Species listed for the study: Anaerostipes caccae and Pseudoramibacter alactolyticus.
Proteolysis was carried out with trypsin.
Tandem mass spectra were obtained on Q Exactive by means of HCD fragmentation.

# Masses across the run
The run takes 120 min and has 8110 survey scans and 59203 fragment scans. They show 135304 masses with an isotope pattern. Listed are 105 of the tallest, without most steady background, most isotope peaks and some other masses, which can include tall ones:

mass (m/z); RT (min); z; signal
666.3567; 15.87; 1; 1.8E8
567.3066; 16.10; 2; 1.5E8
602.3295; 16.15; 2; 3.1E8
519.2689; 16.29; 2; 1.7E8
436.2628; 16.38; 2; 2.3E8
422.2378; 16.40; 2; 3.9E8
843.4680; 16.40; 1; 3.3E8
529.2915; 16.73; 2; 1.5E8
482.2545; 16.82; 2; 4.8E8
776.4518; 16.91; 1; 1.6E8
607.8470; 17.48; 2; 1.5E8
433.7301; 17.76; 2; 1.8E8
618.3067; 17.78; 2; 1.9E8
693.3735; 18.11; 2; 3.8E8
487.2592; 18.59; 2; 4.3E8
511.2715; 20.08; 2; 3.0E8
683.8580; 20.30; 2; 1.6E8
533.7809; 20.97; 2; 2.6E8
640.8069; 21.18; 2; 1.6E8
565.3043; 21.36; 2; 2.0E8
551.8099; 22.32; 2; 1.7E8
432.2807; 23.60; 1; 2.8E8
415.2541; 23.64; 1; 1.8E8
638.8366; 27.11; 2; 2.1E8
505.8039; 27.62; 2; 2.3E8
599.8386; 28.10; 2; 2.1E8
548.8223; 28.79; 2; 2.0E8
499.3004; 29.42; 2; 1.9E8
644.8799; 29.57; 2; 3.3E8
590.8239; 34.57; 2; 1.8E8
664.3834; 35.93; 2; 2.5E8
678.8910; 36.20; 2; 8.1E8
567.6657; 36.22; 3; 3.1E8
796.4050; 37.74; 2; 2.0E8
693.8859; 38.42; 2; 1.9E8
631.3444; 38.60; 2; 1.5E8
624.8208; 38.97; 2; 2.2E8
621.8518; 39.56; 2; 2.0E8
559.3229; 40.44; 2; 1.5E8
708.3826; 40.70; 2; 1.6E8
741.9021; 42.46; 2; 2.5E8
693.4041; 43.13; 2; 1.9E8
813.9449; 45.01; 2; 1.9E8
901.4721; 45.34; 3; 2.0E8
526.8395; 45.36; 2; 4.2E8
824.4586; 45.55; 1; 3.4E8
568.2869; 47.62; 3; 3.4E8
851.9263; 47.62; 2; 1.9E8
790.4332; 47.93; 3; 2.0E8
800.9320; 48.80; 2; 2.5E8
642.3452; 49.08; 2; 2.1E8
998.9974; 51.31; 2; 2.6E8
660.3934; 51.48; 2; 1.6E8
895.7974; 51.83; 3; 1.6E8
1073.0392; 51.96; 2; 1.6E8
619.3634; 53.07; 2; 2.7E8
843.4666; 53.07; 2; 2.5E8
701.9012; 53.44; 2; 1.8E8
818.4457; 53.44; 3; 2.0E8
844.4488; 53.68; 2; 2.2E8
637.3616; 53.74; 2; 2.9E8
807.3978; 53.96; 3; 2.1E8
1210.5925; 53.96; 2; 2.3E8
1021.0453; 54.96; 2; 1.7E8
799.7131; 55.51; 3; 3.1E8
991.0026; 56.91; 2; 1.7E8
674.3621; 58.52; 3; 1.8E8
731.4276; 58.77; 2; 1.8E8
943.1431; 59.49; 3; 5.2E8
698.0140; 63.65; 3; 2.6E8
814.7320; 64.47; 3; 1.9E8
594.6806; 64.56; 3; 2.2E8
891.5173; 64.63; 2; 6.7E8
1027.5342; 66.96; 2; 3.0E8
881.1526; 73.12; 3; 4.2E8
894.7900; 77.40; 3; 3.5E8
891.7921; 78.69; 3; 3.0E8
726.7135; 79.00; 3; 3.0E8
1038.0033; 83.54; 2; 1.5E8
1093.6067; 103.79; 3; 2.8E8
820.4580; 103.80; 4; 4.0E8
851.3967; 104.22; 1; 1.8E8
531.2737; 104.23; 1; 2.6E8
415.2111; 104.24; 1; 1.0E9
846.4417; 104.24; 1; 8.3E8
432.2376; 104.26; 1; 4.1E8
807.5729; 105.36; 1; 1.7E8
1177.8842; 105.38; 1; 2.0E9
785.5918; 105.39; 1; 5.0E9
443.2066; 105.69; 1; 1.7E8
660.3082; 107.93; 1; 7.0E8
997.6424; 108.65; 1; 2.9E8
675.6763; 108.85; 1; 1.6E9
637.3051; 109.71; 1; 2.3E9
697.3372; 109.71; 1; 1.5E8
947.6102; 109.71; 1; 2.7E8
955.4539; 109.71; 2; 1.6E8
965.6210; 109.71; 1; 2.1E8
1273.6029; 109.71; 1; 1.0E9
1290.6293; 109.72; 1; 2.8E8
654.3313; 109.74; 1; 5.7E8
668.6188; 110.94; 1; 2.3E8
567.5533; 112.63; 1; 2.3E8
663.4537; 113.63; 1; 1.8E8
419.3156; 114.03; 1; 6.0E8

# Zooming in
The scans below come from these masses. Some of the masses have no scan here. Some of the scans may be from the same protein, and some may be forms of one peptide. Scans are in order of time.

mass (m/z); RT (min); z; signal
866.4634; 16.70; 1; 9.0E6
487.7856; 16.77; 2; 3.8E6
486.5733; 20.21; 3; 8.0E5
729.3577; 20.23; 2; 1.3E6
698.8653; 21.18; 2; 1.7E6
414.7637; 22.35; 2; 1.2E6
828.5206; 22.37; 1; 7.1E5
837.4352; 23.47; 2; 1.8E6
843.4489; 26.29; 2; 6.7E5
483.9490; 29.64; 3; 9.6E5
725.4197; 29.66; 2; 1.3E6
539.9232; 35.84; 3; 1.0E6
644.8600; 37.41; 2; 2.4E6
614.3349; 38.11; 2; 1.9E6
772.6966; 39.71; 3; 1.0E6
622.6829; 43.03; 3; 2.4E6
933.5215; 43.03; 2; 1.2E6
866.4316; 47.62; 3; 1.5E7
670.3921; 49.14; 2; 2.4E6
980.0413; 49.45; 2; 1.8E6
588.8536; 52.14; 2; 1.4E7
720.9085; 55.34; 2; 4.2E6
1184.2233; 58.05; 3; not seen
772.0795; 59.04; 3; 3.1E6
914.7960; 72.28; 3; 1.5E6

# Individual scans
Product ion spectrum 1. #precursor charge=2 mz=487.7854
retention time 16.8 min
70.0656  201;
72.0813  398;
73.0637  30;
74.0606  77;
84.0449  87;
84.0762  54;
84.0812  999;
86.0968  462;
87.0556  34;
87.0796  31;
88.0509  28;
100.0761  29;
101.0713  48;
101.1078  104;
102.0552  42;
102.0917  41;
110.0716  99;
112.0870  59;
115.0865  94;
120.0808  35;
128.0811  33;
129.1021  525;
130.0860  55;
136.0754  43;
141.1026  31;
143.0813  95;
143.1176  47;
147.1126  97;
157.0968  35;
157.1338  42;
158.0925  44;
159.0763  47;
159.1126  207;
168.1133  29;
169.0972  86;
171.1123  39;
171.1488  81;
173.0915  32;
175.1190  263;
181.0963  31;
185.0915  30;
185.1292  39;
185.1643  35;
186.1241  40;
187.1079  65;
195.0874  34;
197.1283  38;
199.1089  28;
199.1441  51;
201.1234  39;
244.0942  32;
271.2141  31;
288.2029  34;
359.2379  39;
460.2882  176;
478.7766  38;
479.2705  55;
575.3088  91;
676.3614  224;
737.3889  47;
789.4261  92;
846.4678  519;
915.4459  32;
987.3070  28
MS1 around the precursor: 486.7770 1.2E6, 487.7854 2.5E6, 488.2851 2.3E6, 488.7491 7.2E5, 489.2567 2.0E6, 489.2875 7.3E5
Ion assignments:
imm K-NH3 84.0812
y8 846.4678
imm L/I 86.0968
y1 175.1190
y6 676.3614
y4 460.2882
a1 101.1078
y5 575.3088
b2-NH3 169.0972
imm T 74.0606
imm R-NH3 112.0870
p-NH3(2+) 479.2705
y1-NH3 158.0925
b2 186.1241
y3 359.2379
p-H2O(2+) 478.7766
y2 288.2029
a3 271.2141
b2-H2O 168.1133
Match: KGLTDTALR (very strong)
Protein: DNA-directed RNA polymerase subunit beta' (rpoC, E6MHM8)

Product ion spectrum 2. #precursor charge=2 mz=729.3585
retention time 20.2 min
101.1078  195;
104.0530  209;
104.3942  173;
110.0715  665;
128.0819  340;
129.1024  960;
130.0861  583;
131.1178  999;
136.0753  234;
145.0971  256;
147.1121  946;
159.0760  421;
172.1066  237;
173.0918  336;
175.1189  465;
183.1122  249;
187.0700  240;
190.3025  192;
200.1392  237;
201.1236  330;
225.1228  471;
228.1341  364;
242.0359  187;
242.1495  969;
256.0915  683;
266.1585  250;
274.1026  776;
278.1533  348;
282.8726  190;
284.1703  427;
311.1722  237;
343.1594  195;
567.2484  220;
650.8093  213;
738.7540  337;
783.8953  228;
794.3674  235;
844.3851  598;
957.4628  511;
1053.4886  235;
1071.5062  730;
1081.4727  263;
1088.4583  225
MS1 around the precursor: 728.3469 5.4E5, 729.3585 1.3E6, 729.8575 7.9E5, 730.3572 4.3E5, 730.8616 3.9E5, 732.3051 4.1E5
Ion assignments:
y1-H2O 129.1024
y1 147.1121
b3 274.1026
y9 1071.5062
b3-H2O 256.0915
imm H 110.0715
y7 844.3851
y1-NH3 130.0861
b2 159.0760
y2 278.1533
b10 1081.4727
a10 1053.4886
imm M 104.0530
int DLN 343.1594
imm K 101.1078
Match: ASDLNLDSHQVMK (strong)
Protein: Penicillin-binding protein 1A (HMP0721_0400, E6MEG7)

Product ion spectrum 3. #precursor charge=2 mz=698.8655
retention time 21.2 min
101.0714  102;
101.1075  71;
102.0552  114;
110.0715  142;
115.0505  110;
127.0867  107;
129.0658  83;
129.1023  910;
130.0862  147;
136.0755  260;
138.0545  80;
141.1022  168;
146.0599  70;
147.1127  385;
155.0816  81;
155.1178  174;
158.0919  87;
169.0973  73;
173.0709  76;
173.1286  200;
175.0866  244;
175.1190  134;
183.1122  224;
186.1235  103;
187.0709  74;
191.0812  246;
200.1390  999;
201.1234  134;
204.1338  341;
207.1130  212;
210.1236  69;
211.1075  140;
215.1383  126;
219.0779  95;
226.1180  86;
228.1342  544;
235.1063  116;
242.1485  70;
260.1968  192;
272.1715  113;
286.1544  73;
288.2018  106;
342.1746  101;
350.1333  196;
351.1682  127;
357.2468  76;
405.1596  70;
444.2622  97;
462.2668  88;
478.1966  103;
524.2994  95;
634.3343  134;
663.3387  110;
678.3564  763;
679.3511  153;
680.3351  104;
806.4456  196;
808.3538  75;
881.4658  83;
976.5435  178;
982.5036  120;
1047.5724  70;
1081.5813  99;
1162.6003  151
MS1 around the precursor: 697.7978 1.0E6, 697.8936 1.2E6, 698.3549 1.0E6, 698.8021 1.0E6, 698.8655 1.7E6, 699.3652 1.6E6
Ion assignments:
y6 678.3564
imm Y 136.0755
a2 207.1130
b3 350.1333
y7 806.4456
y9 976.5435
y11 1162.6003
y1 175.1190
b2 235.1063
y12(2+) 663.3387
b5 478.1966
y10(2+) 524.2994
y1-NH3 158.0919
imm K 101.1075
int AGL 242.1485
Match: AYDAGLKPATFSR (very strong)
Protein: DNA-directed RNA polymerase subunit beta' (rpoC, E6MHM8)

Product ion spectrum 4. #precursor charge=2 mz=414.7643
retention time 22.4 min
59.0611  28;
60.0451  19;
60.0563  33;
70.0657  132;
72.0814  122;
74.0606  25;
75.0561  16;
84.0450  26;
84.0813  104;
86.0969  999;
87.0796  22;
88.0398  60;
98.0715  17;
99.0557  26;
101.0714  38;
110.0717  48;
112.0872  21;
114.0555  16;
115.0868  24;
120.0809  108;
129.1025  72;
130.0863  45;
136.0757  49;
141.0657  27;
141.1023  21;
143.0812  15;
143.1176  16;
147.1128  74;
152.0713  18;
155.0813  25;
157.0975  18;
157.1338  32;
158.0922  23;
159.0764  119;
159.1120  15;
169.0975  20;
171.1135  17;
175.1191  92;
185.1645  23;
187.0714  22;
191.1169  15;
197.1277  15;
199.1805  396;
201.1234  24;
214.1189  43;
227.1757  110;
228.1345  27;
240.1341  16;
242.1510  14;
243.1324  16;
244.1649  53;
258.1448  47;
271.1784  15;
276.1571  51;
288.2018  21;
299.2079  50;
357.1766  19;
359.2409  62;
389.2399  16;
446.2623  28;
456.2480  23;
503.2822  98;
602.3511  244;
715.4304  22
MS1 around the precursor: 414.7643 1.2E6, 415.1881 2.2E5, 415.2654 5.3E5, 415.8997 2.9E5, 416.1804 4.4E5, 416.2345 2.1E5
Ion assignments:
imm L/I 86.0969
a2 199.1805
y6 602.3511
imm V 72.0814
b2 227.1757
imm K-NH3 84.0813
y5 503.2822
y1 147.1128
y1-H2O 129.1025
y2 276.1571
y2-H2O 258.1448
y1-NH3 130.0863
int VGG 214.1189
y4 446.2623
int GGL 228.1345
imm E-H2O 84.0450
y7 715.4304
int GGLE 357.1766
int VG 157.0975
int GL 171.1135
int GL-CO 143.1176
int LE 243.1324
y3 389.2399
Match: LIVGGLEK (very strong)
Protein: Lysine--tRNA ligase (lysS, B0M9C2, Anaerostipes caccae)

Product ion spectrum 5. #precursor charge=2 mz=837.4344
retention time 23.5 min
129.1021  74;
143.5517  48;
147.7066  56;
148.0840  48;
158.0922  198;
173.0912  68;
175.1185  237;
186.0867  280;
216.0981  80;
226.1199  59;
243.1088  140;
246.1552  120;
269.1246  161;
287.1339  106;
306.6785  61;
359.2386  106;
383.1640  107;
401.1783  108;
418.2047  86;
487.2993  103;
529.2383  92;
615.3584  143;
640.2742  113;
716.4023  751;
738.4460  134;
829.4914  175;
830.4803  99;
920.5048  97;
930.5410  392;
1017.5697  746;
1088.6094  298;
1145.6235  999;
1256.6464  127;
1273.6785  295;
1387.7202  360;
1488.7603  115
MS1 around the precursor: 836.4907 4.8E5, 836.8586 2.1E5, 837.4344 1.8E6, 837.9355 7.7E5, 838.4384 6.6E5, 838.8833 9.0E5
Ion assignments:
y11 1145.6235
y6 716.4023
y9 1017.5697
y8 930.5410
y13 1387.7202
y10 1088.6094
y12 1273.6785
b2 186.0867
y1 175.1185
a2 158.0922
y7 829.4914
b3-H2O 269.1246
y5 615.3584
int NQ 243.1088
y12-NH3 1256.6464
y2 246.1552
y14 1488.7603
b7-NH3 640.2742
b4 401.1783
b4-H2O 383.1640
b3 287.1339
y3 359.2386
y4 487.2993
b5 529.2383
int TN 216.0981
int AT 173.0912
Match: NATNQGASTITQQLAR (very strong)
Protein: Penicillin-binding protein 1A (HMP0721_0400, E6MEG7)

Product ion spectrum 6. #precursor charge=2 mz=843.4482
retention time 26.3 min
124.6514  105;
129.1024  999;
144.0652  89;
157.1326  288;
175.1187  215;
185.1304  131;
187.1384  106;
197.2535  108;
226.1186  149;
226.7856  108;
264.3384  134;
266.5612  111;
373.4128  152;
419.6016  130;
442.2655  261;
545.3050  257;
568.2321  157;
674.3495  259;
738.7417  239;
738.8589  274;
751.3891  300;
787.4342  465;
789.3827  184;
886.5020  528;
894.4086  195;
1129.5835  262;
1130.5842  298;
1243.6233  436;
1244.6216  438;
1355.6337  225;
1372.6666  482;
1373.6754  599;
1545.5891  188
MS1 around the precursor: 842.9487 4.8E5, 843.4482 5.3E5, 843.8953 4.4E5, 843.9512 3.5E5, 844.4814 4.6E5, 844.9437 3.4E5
Ion assignments:
y12 isotope 1373.6754
y8 886.5020
y12 1372.6666
y7 787.4342
y11 isotope 1244.6216
y11 1243.6233
y10 isotope 1130.5842
a2 157.1326
y10 1129.5835
b4 442.2655
y6 674.3495
y5 545.3050
y12-NH3 1355.6337
y1 175.1187
b2 185.1304
Match: ALKENNEVIEGLAER at M+1 (strong)
Protein: DNA-directed RNA polymerase subunit beta' (rpoC, E6MHM8)

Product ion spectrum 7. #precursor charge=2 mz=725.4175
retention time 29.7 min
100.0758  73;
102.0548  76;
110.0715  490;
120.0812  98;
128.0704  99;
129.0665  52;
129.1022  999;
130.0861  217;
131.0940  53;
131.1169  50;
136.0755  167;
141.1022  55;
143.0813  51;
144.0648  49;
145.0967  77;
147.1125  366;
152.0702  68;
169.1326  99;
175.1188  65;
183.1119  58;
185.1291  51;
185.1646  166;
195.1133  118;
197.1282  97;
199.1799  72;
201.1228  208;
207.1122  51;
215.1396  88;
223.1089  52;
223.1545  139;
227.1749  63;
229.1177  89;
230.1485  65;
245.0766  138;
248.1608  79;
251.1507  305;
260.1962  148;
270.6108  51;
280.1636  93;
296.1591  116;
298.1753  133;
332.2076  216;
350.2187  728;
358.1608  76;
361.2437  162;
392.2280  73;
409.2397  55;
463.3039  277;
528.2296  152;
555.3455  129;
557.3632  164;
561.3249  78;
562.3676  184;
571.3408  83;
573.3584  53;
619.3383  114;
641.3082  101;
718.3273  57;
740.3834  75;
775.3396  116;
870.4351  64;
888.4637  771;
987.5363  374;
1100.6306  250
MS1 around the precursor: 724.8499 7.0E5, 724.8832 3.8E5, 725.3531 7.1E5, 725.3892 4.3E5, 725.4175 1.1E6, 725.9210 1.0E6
Ion assignments:
y1-H2O 129.1022
y8 888.4637
b3 350.2187
imm H 110.0715
y9 987.5363
y1 147.1125
int IH 251.1507
b4 463.3039
y10 1100.6306
y1-NH3 130.0861
b3-H2O 332.2076
b5 562.3676
a2 185.1646
y3 361.2437
int PTEEA 528.2296
int IH-CO 223.1545
int VPT 298.1753
y11(2+) 619.3383
int VP-CO 169.1326
int VP 197.1282
int VPT-H2O 280.1636
int LT 215.1396
y2 248.1608
y5 561.3249
imm E 102.0548
y2-H2O 230.1485
int AL 185.1291
Match: VIHLVPTEEALTK (very strong)
Protein: Transcriptional regulator, MarR family (HMP0721_2230, E6MJP5)

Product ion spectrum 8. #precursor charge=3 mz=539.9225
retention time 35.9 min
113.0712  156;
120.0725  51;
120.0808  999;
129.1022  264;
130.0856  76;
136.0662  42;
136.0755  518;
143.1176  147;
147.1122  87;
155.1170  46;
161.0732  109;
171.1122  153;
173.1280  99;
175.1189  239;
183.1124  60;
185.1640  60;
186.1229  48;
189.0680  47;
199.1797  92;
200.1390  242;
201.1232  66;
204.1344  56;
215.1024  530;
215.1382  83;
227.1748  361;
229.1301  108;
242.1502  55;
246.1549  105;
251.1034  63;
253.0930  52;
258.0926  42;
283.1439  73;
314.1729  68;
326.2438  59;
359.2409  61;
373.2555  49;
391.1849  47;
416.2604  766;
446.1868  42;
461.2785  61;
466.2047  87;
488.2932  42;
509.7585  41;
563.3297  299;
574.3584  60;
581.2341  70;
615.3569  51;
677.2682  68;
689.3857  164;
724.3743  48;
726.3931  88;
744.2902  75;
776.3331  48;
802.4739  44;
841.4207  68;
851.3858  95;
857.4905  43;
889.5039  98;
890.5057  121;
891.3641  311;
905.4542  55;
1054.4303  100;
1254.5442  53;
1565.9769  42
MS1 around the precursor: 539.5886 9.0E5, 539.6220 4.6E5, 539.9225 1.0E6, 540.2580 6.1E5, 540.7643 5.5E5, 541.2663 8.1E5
Ion assignments:
imm F 120.0808
y4 416.2604
int VD 215.1024
imm Y 136.0755
b8 891.3641
y5 563.3297
y1 175.1189
int GI 171.1122
int GI-CO 143.1176
y2-NH3 229.1301
y2 246.1549
b9 1054.4303
y6 726.3931
a2 283.1439
y7 841.4207
b6 677.2682
y3 359.2409
int GIA 242.1502
int DH 253.0930
b7 776.3331
b8(2+) 446.1868
Match: FYDHGGVDYFGIAR at M+1 (very strong)
Protein: Penicillin-binding protein 1A (HMP0721_0400, E6MEG7)

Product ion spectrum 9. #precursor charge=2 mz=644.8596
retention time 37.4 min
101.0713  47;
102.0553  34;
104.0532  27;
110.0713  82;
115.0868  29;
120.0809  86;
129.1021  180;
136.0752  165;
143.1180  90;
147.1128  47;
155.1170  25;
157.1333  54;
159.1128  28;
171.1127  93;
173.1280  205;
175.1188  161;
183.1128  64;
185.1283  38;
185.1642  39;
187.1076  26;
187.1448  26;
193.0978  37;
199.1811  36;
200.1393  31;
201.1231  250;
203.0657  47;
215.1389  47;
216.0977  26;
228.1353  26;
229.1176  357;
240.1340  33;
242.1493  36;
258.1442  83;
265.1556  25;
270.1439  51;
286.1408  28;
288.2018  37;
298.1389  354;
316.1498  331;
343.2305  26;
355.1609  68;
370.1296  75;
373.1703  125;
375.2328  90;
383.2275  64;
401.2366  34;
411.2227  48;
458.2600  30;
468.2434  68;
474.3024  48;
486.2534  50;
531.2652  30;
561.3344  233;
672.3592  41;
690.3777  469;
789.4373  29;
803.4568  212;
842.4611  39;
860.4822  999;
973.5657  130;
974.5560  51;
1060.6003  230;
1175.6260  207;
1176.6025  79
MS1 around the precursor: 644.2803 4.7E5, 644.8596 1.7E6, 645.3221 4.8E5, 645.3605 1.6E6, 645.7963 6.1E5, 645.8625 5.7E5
Ion assignments:
y8 860.4822
y6 690.3777
b2 229.1176
b3-H2O 298.1389
b3 316.1498
a2 201.1231
y5 561.3344
y10 1060.6003
y7 803.4568
y11 1175.6260
y1 175.1188
y9 973.5657
int DSLG 373.1703
int LG 171.1127
int LG-CO 143.1180
y3 375.2328
int SLG 258.1442
b5-H2O 468.2434
b5 486.2534
y4 474.3024
b4-H2O 411.2227
int DS 203.0657
y2 288.2018
imm E 102.0553
int SLG-H2O 240.1340
a5 458.2600
int SV-CO 159.1128
int SV 187.1076
Match: IDSLGIESVSIR (very strong)
Protein: DNA-directed RNA polymerase subunit beta' (rpoC, E6MHM8)

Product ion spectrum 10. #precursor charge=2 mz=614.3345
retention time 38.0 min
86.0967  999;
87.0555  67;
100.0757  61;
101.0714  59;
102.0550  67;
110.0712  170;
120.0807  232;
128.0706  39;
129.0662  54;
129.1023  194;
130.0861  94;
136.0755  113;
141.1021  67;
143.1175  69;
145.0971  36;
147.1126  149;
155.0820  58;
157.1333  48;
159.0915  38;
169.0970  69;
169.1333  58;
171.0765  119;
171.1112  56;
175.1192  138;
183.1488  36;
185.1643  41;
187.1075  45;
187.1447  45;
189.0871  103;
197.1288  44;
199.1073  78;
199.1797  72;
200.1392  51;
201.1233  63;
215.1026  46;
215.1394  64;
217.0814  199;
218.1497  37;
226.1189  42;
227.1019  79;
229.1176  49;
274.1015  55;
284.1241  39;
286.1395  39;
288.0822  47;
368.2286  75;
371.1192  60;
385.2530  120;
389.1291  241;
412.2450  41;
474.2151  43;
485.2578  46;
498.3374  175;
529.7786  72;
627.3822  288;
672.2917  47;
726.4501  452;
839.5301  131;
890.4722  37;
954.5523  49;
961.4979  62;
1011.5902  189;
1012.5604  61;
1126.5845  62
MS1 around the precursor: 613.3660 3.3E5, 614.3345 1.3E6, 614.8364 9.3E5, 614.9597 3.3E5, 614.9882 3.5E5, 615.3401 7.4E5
Ion assignments:
imm L/I 86.0967
y6 726.4501
y5 627.3822
b4 389.1291
b2 217.0814
y9 1011.5902
y4 498.3374
y1 175.1192
y7 839.5301
y3 385.2530
a2 189.0871
y3-NH3 368.2286
imm E 102.0550
int DI-CO 201.1233
b4-H2O 371.1192
b3 274.1015
y8 954.5523
int DI 229.1176
int DGD 288.0822
int GDI 286.1395
Match: TDGDIVELPIR (very strong)
Protein: DNA-directed RNA polymerase subunit beta' (rpoC, E6MHM8)

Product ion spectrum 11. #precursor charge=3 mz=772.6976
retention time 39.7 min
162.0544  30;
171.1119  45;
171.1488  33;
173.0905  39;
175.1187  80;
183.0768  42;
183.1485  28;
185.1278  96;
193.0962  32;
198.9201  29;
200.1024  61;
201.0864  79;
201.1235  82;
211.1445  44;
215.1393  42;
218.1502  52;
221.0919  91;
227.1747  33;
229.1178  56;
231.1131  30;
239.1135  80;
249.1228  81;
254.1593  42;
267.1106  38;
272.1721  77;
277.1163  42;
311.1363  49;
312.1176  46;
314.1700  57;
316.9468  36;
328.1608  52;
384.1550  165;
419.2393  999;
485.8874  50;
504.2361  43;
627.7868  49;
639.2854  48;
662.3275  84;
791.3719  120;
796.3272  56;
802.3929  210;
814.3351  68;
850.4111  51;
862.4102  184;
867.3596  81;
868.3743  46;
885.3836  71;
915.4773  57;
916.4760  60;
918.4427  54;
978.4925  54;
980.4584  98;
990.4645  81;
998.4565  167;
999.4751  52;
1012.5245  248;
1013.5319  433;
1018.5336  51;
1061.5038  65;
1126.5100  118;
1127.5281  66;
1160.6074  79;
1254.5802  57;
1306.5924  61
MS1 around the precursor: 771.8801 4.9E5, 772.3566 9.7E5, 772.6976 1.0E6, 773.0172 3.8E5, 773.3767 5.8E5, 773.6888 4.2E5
Ion assignments:
y3 419.2393
y8 862.4102
b9 998.4565
y7 791.3719
b10 1126.5100
b9-H2O 980.4584
int AL 185.1278
y6 662.3275
a2 249.1228
b8-H2O 867.3596
y9 990.4645
int EH-CO 239.1135
int AE 201.0864
b8 885.3836
b7 814.3351
y10 1061.5038
int QA 200.1024
int EAL 314.1700
b11 1254.5802
b7-H2O 796.3272
int QQA 328.1608
b11(2+) 627.7868
int AE-H2O 183.0768
b2 277.1163
int PR 254.1593
int AE-CO 173.0905
int EH 267.1106
Match: EFAAEHEALQQAQAEAGDPRF at M+1 (very strong)
Protein: Transcriptional regulator, MarR family (HMP0721_2230, E6MJP5)

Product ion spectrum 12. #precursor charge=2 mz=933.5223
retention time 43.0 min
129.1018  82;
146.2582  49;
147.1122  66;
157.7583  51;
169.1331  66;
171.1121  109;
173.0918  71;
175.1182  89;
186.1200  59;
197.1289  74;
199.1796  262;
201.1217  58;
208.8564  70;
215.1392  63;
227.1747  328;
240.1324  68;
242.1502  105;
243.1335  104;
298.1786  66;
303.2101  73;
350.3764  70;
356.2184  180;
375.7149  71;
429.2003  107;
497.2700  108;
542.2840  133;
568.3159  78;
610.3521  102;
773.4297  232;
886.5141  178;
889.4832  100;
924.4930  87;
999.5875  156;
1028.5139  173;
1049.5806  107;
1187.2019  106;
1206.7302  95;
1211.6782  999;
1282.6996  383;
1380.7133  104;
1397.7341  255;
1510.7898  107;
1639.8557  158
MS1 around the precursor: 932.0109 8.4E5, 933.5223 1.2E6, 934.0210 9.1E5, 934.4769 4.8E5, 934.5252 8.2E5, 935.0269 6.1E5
Ion assignments:
y10 1211.6782
y11 1282.6996
b2 227.1747
a2 199.1796
y12 1397.7341
y6 773.4297
b3 356.2184
y7 886.5141
y14 1639.8557
y8 999.5875
int LE 243.1335
y12-NH3 1380.7133
y1 175.1182
y2 303.2101
int LE-CO 215.1392
Match: LLELDAPDIIVQNEKR (very strong)
Protein: DNA-directed RNA polymerase subunit beta' (rpoC, E6MHM8)

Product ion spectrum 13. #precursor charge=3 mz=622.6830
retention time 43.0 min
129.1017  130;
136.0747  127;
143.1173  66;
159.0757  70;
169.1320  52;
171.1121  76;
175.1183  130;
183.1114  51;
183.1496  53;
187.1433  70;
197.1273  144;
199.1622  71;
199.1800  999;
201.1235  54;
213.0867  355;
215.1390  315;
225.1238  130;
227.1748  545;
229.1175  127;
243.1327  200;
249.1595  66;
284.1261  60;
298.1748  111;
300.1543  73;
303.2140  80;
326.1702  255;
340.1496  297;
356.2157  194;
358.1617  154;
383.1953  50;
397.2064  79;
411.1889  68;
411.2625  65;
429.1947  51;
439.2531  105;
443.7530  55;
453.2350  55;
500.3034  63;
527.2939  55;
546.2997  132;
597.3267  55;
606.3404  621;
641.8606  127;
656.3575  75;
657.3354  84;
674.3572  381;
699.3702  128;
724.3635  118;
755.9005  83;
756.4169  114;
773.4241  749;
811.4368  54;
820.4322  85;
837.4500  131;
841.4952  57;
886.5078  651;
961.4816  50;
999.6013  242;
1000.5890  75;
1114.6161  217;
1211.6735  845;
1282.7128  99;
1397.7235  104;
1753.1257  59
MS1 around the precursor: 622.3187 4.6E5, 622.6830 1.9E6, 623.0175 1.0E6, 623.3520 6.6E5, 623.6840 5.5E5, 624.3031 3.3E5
Same neutral mass as scan 12, in a different charge state and at about the same time. The peaks in common include scan 12's y1, y2, y6, y7, y8, y10, y11 and y12.
Ion assignments:
a2 199.1800
y10 1211.6735
y6 773.4241
y7 886.5078
y10(2+) 606.3404
b2 227.1748
y5 674.3572
int PD 213.0867
int LE-CO 215.1390
int ELD-H2O 340.1496
int PDI 326.1702
y8 999.6013
y9 1114.6161
int LE 243.1327
b3 356.2157
int ELD 358.1617
y4 546.2997
b15-H2O(2+) 837.4500
y1 175.1183
int LE-H2O 225.1238
y12(2+) 699.3702
y11(2+) 641.8606
int LD 229.1175
int PDII 439.2531
y12 1397.7235
y11 1282.7128
y14(2+) 820.4322
y5-NH3 657.3354
y13(2+) 755.9005
y2 303.2140
int LDAP 397.2064
y5-H2O 656.3575
int LDA 300.1543
y8(2+) 500.3034
y10-H2O(2+) 597.3267
y7(2+) 443.7530
y14-H2O(2+) 811.4368
int LD-CO 201.1235
int ELDA 429.1947
Match: LLELDAPDIIVQNEKR (very strong)
Protein: DNA-directed RNA polymerase subunit beta' (rpoC, E6MHM8)

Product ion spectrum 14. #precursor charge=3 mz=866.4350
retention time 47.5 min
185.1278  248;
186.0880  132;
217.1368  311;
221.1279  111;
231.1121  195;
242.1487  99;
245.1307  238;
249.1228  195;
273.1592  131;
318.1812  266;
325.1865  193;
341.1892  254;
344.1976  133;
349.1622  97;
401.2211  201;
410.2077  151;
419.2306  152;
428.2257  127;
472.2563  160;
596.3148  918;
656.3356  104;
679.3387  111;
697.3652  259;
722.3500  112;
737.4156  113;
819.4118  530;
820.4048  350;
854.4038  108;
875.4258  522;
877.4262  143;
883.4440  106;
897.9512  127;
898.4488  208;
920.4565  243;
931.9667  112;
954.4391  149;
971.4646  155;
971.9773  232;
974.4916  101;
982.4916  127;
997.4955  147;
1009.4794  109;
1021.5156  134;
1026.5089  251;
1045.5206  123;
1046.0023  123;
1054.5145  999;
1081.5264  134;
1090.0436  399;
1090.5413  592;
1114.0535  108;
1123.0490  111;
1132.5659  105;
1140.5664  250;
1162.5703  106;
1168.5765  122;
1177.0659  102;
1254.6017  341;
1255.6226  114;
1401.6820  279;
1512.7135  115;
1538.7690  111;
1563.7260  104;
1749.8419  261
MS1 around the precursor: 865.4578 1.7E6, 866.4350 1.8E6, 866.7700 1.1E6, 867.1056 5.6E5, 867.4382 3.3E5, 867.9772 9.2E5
Ion assignments:
y10 1054.5145
y6 596.3148
y21(2+) isotope 1090.5413
y16(2+) 875.4258
y21(2+) 1090.0436
y12 1254.6017
y13 1401.6820
b3 318.1812
y16 1749.8419
y7 697.3652
y3 341.1892
y22(2+) 1140.5664
b4-H2O 401.2211
int FT 249.1228
int FT-H2O 231.1121
int LPN 325.1865
b5-H2O 472.2563
b4 419.2306
y4-H2O 410.2077
y9 997.4955
y21-NH3(2+) 1081.5264
y4 428.2257
y18(2+) 982.4916
y20-H2O(2+) 1045.5206
y20-NH3(2+) 1046.0023
y17(2+) 931.9667
y14 1538.7690
y7-H2O 679.3387
int FT-CO 221.1279
y8 883.4440
int PNH 349.1622
Match: GLFTAGSTLPNHFSLGNWTPASHGK (very strong)
Protein: Penicillin-binding protein 1A (HMP0721_0400, E6MEG7)

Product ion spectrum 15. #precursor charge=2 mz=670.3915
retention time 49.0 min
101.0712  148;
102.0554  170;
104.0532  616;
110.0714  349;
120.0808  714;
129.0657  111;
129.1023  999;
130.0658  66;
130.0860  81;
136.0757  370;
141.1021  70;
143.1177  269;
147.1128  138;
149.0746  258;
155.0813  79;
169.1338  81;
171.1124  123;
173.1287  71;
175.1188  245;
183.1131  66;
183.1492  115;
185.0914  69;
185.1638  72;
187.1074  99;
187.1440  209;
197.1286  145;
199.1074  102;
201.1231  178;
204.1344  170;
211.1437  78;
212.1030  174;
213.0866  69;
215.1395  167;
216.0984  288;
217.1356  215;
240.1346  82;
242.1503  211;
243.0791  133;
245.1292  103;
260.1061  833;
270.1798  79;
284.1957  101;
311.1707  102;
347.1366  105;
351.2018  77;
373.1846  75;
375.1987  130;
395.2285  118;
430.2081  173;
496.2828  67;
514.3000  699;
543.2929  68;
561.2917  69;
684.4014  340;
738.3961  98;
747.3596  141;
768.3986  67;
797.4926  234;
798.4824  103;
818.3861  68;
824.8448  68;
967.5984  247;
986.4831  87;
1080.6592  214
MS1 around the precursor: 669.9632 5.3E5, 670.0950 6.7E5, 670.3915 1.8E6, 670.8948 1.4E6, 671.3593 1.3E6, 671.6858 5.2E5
Ion assignments:
y1-H2O 129.1023
b2 260.1061
y5 514.3000
imm M 104.0532
y7 684.4014
y10 967.5984
y8 797.4926
y11 1080.6592
b4 430.2081
y2 204.1344
imm Q 101.0712
y1 147.1128
b2-NH3 243.0791
int PNV 311.1707
int IGI 284.1957
y2-NH3 187.1074
y1-NH3 130.0860
b3 373.1846
b5 543.2929
Match: MQIGIIGLPNVGK (very strong)
Protein: Ribosome-binding ATPase YchF (ychF, E6MF12)

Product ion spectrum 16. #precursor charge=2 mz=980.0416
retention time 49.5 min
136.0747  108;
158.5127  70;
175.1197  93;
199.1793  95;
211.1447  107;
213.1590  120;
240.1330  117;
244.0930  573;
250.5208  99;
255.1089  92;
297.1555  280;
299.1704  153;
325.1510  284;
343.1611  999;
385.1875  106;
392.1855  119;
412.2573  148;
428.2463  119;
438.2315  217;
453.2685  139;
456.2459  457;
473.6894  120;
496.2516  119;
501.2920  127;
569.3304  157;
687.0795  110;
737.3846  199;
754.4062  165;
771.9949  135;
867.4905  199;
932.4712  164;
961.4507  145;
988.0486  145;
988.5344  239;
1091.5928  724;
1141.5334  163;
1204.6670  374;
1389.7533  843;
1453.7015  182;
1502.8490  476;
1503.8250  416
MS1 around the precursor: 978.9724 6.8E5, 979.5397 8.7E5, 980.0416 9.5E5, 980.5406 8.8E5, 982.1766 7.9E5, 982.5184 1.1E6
Ion assignments:
b3 343.1611
y14 1389.7533
y11 1091.5928
b2 244.0930
y15 1502.8490
b4 456.2459
y12 1204.6670
b3-H2O 325.1510
b4-H2O 438.2315
b7-NH3 737.3846
b8 867.4905
b7 754.4062
b5 569.3304
int IGQ 299.1704
int IIGQ 412.2573
int VI 213.1590
y4 496.2516
imm Y 136.0747
int IP 211.1447
y1 175.1197
Match: ENVIIGQLIPAGTGVGTYR at M+1 (strong)
Protein: DNA-directed RNA polymerase subunit beta' (rpoC, E6MHM8)

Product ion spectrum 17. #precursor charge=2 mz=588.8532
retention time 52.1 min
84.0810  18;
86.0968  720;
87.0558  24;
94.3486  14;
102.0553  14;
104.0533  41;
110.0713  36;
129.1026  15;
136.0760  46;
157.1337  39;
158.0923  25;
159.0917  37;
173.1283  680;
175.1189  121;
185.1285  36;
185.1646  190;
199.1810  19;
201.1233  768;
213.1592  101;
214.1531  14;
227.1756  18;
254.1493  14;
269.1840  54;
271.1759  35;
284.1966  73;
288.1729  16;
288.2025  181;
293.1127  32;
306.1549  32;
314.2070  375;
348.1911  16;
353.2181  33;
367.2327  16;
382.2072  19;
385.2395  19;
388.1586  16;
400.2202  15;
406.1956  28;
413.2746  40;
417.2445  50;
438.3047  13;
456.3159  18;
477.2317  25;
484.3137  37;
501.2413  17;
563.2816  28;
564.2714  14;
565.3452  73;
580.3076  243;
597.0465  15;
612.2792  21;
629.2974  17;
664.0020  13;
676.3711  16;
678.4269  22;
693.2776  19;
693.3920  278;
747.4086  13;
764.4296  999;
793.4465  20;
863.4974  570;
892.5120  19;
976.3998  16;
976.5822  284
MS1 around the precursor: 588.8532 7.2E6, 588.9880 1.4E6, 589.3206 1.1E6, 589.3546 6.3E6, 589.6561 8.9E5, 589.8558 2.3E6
Ion assignments: nothing assigned
Match: unidentified

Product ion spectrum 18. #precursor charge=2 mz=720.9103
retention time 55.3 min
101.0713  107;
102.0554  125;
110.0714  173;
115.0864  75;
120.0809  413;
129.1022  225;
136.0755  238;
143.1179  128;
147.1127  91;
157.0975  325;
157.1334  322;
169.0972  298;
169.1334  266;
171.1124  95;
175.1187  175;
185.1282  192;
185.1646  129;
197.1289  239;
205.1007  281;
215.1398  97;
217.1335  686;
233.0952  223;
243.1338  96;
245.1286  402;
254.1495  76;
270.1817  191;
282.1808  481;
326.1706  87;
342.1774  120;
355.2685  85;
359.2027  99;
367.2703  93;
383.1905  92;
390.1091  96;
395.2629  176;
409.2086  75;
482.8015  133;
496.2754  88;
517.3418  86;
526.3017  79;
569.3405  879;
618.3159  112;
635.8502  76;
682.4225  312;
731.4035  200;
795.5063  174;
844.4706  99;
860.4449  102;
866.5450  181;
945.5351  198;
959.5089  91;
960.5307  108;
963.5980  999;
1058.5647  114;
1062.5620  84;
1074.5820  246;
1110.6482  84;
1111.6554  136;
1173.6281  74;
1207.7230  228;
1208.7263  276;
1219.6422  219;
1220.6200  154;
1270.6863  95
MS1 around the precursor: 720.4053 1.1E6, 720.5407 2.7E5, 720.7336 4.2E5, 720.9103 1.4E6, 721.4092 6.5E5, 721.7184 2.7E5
Ion assignments:
y9 963.5980
y5 569.3405
int PAI 282.1808
imm F 120.0809
y6 682.4225
a2 205.1007
y11 isotope 1208.7263
y11 1207.7230
b2 233.0952
y8 866.5450
int PAII 395.2629
y1 175.1187
y7 795.5063
y3-NH3 342.1774
y3 359.2027
int PFPAI 526.3017
Match: TMPFPAIIPIPSR at M+1 (very strong)
Protein: ATP synthase, subunit F (HMP0721_0814, E6MFQ3)

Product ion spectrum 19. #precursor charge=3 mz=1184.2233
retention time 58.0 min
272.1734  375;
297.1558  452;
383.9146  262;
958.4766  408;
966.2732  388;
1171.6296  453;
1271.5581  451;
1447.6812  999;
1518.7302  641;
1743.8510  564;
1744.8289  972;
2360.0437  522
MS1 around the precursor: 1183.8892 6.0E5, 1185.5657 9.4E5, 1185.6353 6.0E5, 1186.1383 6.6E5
Ion assignments:
y14 1447.6812
y15 1518.7302
y17 1743.8510
int PQA 297.1558
y9 958.4766
Match: DIWSC(cam)NLAEC(cam)AMLAGLPQAPSAYAPNAHYSAAK at M+2 (weak)
Protein: Penicillin-binding protein 1A (HMP0721_0400, E6MEG7), if the peptide is right

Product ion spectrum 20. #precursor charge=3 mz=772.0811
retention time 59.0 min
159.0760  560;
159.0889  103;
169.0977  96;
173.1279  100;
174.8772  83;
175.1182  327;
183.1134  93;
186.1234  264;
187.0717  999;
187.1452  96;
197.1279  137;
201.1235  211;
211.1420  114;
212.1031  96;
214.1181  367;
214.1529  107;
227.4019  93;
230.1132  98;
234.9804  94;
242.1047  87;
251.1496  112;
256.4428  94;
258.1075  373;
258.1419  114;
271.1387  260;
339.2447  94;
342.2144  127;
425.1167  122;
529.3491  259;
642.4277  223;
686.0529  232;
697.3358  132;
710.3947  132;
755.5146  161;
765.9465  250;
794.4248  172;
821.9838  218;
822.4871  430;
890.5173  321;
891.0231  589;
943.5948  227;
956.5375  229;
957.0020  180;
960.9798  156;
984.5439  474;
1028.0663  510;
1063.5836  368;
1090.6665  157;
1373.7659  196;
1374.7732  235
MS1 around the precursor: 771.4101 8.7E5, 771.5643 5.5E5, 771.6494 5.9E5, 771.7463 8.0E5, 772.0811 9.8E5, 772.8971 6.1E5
Ion assignments:
b2 187.0717
y15(2+) isotope 891.0231
a2 159.0760
y18(2+) 1028.0663
y17(2+) 984.5439
y14(2+) isotope 822.4871
b3 258.1075
y19(2+) 1063.5836
y1 175.1182
y15(2+) 890.5173
y4 529.3491
y12 isotope 1374.7732
y8 943.5948
y5 642.4277
y14(2+) 821.9838
y12 1373.7659
y6 755.5146
y9 1090.6665
int HL 251.1496
a3 230.1132
Match: DAASGMHLRPGEFSTLLQILR at M+2 (very strong)
Protein: Transcriptional regulator, MarR family (HMP0721_2230, E6MJP5)

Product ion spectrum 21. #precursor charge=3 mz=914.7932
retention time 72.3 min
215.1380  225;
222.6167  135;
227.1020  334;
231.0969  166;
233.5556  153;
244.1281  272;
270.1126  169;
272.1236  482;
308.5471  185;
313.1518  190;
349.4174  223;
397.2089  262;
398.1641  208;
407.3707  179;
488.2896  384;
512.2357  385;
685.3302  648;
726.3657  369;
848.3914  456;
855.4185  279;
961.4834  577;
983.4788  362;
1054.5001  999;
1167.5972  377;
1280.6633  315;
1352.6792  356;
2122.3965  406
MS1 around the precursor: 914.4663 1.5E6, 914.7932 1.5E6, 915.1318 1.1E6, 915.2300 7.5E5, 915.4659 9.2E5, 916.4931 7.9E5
Ion assignments:
y9 1054.5001
b6 685.3302
b8 961.4834
b7 848.3914
y4 512.2357
y10 1167.5972
y6 726.3657
y8 983.4788
y11 1280.6633
y7 855.4185
y3 397.2089
int IT 215.1380
int TE 231.0969
Match: EHYAAIYITEQAALLAQETIDSYK at M+1 (strong); alternatively EHYAAIYITEQ(deam)AALLAQETIDSYK (very weak)
Protein: ATP synthase, subunit F (HMP0721_0814, E6MFQ3)

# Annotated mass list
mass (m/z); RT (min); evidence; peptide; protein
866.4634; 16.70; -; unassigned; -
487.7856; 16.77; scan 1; KGLTDTALR; rpoC
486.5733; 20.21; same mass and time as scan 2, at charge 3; ASDLNLDSHQVMK; Penicillin-binding protein 1A (E6MEG7)
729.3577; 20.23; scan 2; ASDLNLDSHQVMK; Penicillin-binding protein 1A (E6MEG7)
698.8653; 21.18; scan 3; AYDAGLKPATFSR; rpoC
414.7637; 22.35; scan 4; LIVGGLEK; lysS
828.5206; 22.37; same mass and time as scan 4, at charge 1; LIVGGLEK; lysS
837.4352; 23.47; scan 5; NATNQGASTITQQLAR; Penicillin-binding protein 1A (E6MEG7)
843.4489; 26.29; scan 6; ALKENNEVIEGLAER at M+1; rpoC
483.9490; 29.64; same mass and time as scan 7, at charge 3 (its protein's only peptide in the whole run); VIHLVPTEEALTK; Transcriptional regulator, MarR family (E6MJP5) (rests on one peptide)
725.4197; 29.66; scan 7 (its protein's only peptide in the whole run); VIHLVPTEEALTK; Transcriptional regulator, MarR family (E6MJP5) (rests on one peptide)
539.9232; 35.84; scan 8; FYDHGGVDYFGIAR at M+1; Penicillin-binding protein 1A (E6MEG7)
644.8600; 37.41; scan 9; IDSLGIESVSIR; rpoC
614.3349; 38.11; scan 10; TDGDIVELPIR; rpoC
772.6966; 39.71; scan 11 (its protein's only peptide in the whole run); EFAAEHEALQQAQAEAGDPRF at M+1; Transcriptional regulator, MarR family (E6MJP5) (rests on one peptide)
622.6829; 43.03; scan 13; LLELDAPDIIVQNEKR; rpoC
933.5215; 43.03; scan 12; LLELDAPDIIVQNEKR; rpoC
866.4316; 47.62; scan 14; GLFTAGSTLPNHFSLGNWTPASHGK; Penicillin-binding protein 1A (E6MEG7)
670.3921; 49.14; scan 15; MQIGIIGLPNVGK; ychF
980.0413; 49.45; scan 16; ENVIIGQLIPAGTGVGTYR at M+1; rpoC
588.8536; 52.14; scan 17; unassigned; -
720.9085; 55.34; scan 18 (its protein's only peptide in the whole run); TMPFPAIIPIPSR at M+1; ATP synthase, subunit F (E6MFQ3) (rests on one peptide)
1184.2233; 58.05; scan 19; DIWSC(cam)NLAEC(cam)AMLAGLPQAPSAYAPNAHYSAAK at M+2 (uncertain); Penicillin-binding protein 1A (E6MEG7), if the peptide is right
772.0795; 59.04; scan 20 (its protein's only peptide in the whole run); DAASGMHLRPGEFSTLLQILR at M+2; Transcriptional regulator, MarR family (E6MJP5) (rests on one peptide)
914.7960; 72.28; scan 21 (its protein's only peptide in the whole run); EHYAAIYITEQAALLAQETIDSYK at M+1; ATP synthase, subunit F (E6MFQ3) (rests on one peptide)

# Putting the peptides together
- Scans 1, 3, 6, 9, 10, 12, 13 and 16: 7 peptides of DNA-directed RNA polymerase subunit beta' (rpoC, E6MHM8). These scans cover residues 273-288, 751-761, 782-790, 825-839, 873-884, 1102-1114 and 1159-1177 of its 1284 residues.
- Scans 2, 5, 8 and 14: 4 peptides of Penicillin-binding protein 1A (HMP0721_0400, E6MEG7). These scans cover residues 283-296, 306-321, 586-610 and 708-720 of its 812 residues. Scan 19 may belong here too.
- Scans 7, 11 and 20: 3 peptides of Transcriptional regulator, MarR family (HMP0721_2230, E6MJP5). These scans cover residues 27-47, 97-109 and 142-162 of its 162 residues.
- Scans 18 and 21: 2 peptides of ATP synthase, subunit F (HMP0721_0814, E6MFQ3). These scans cover residues 51-87 of its 111 residues.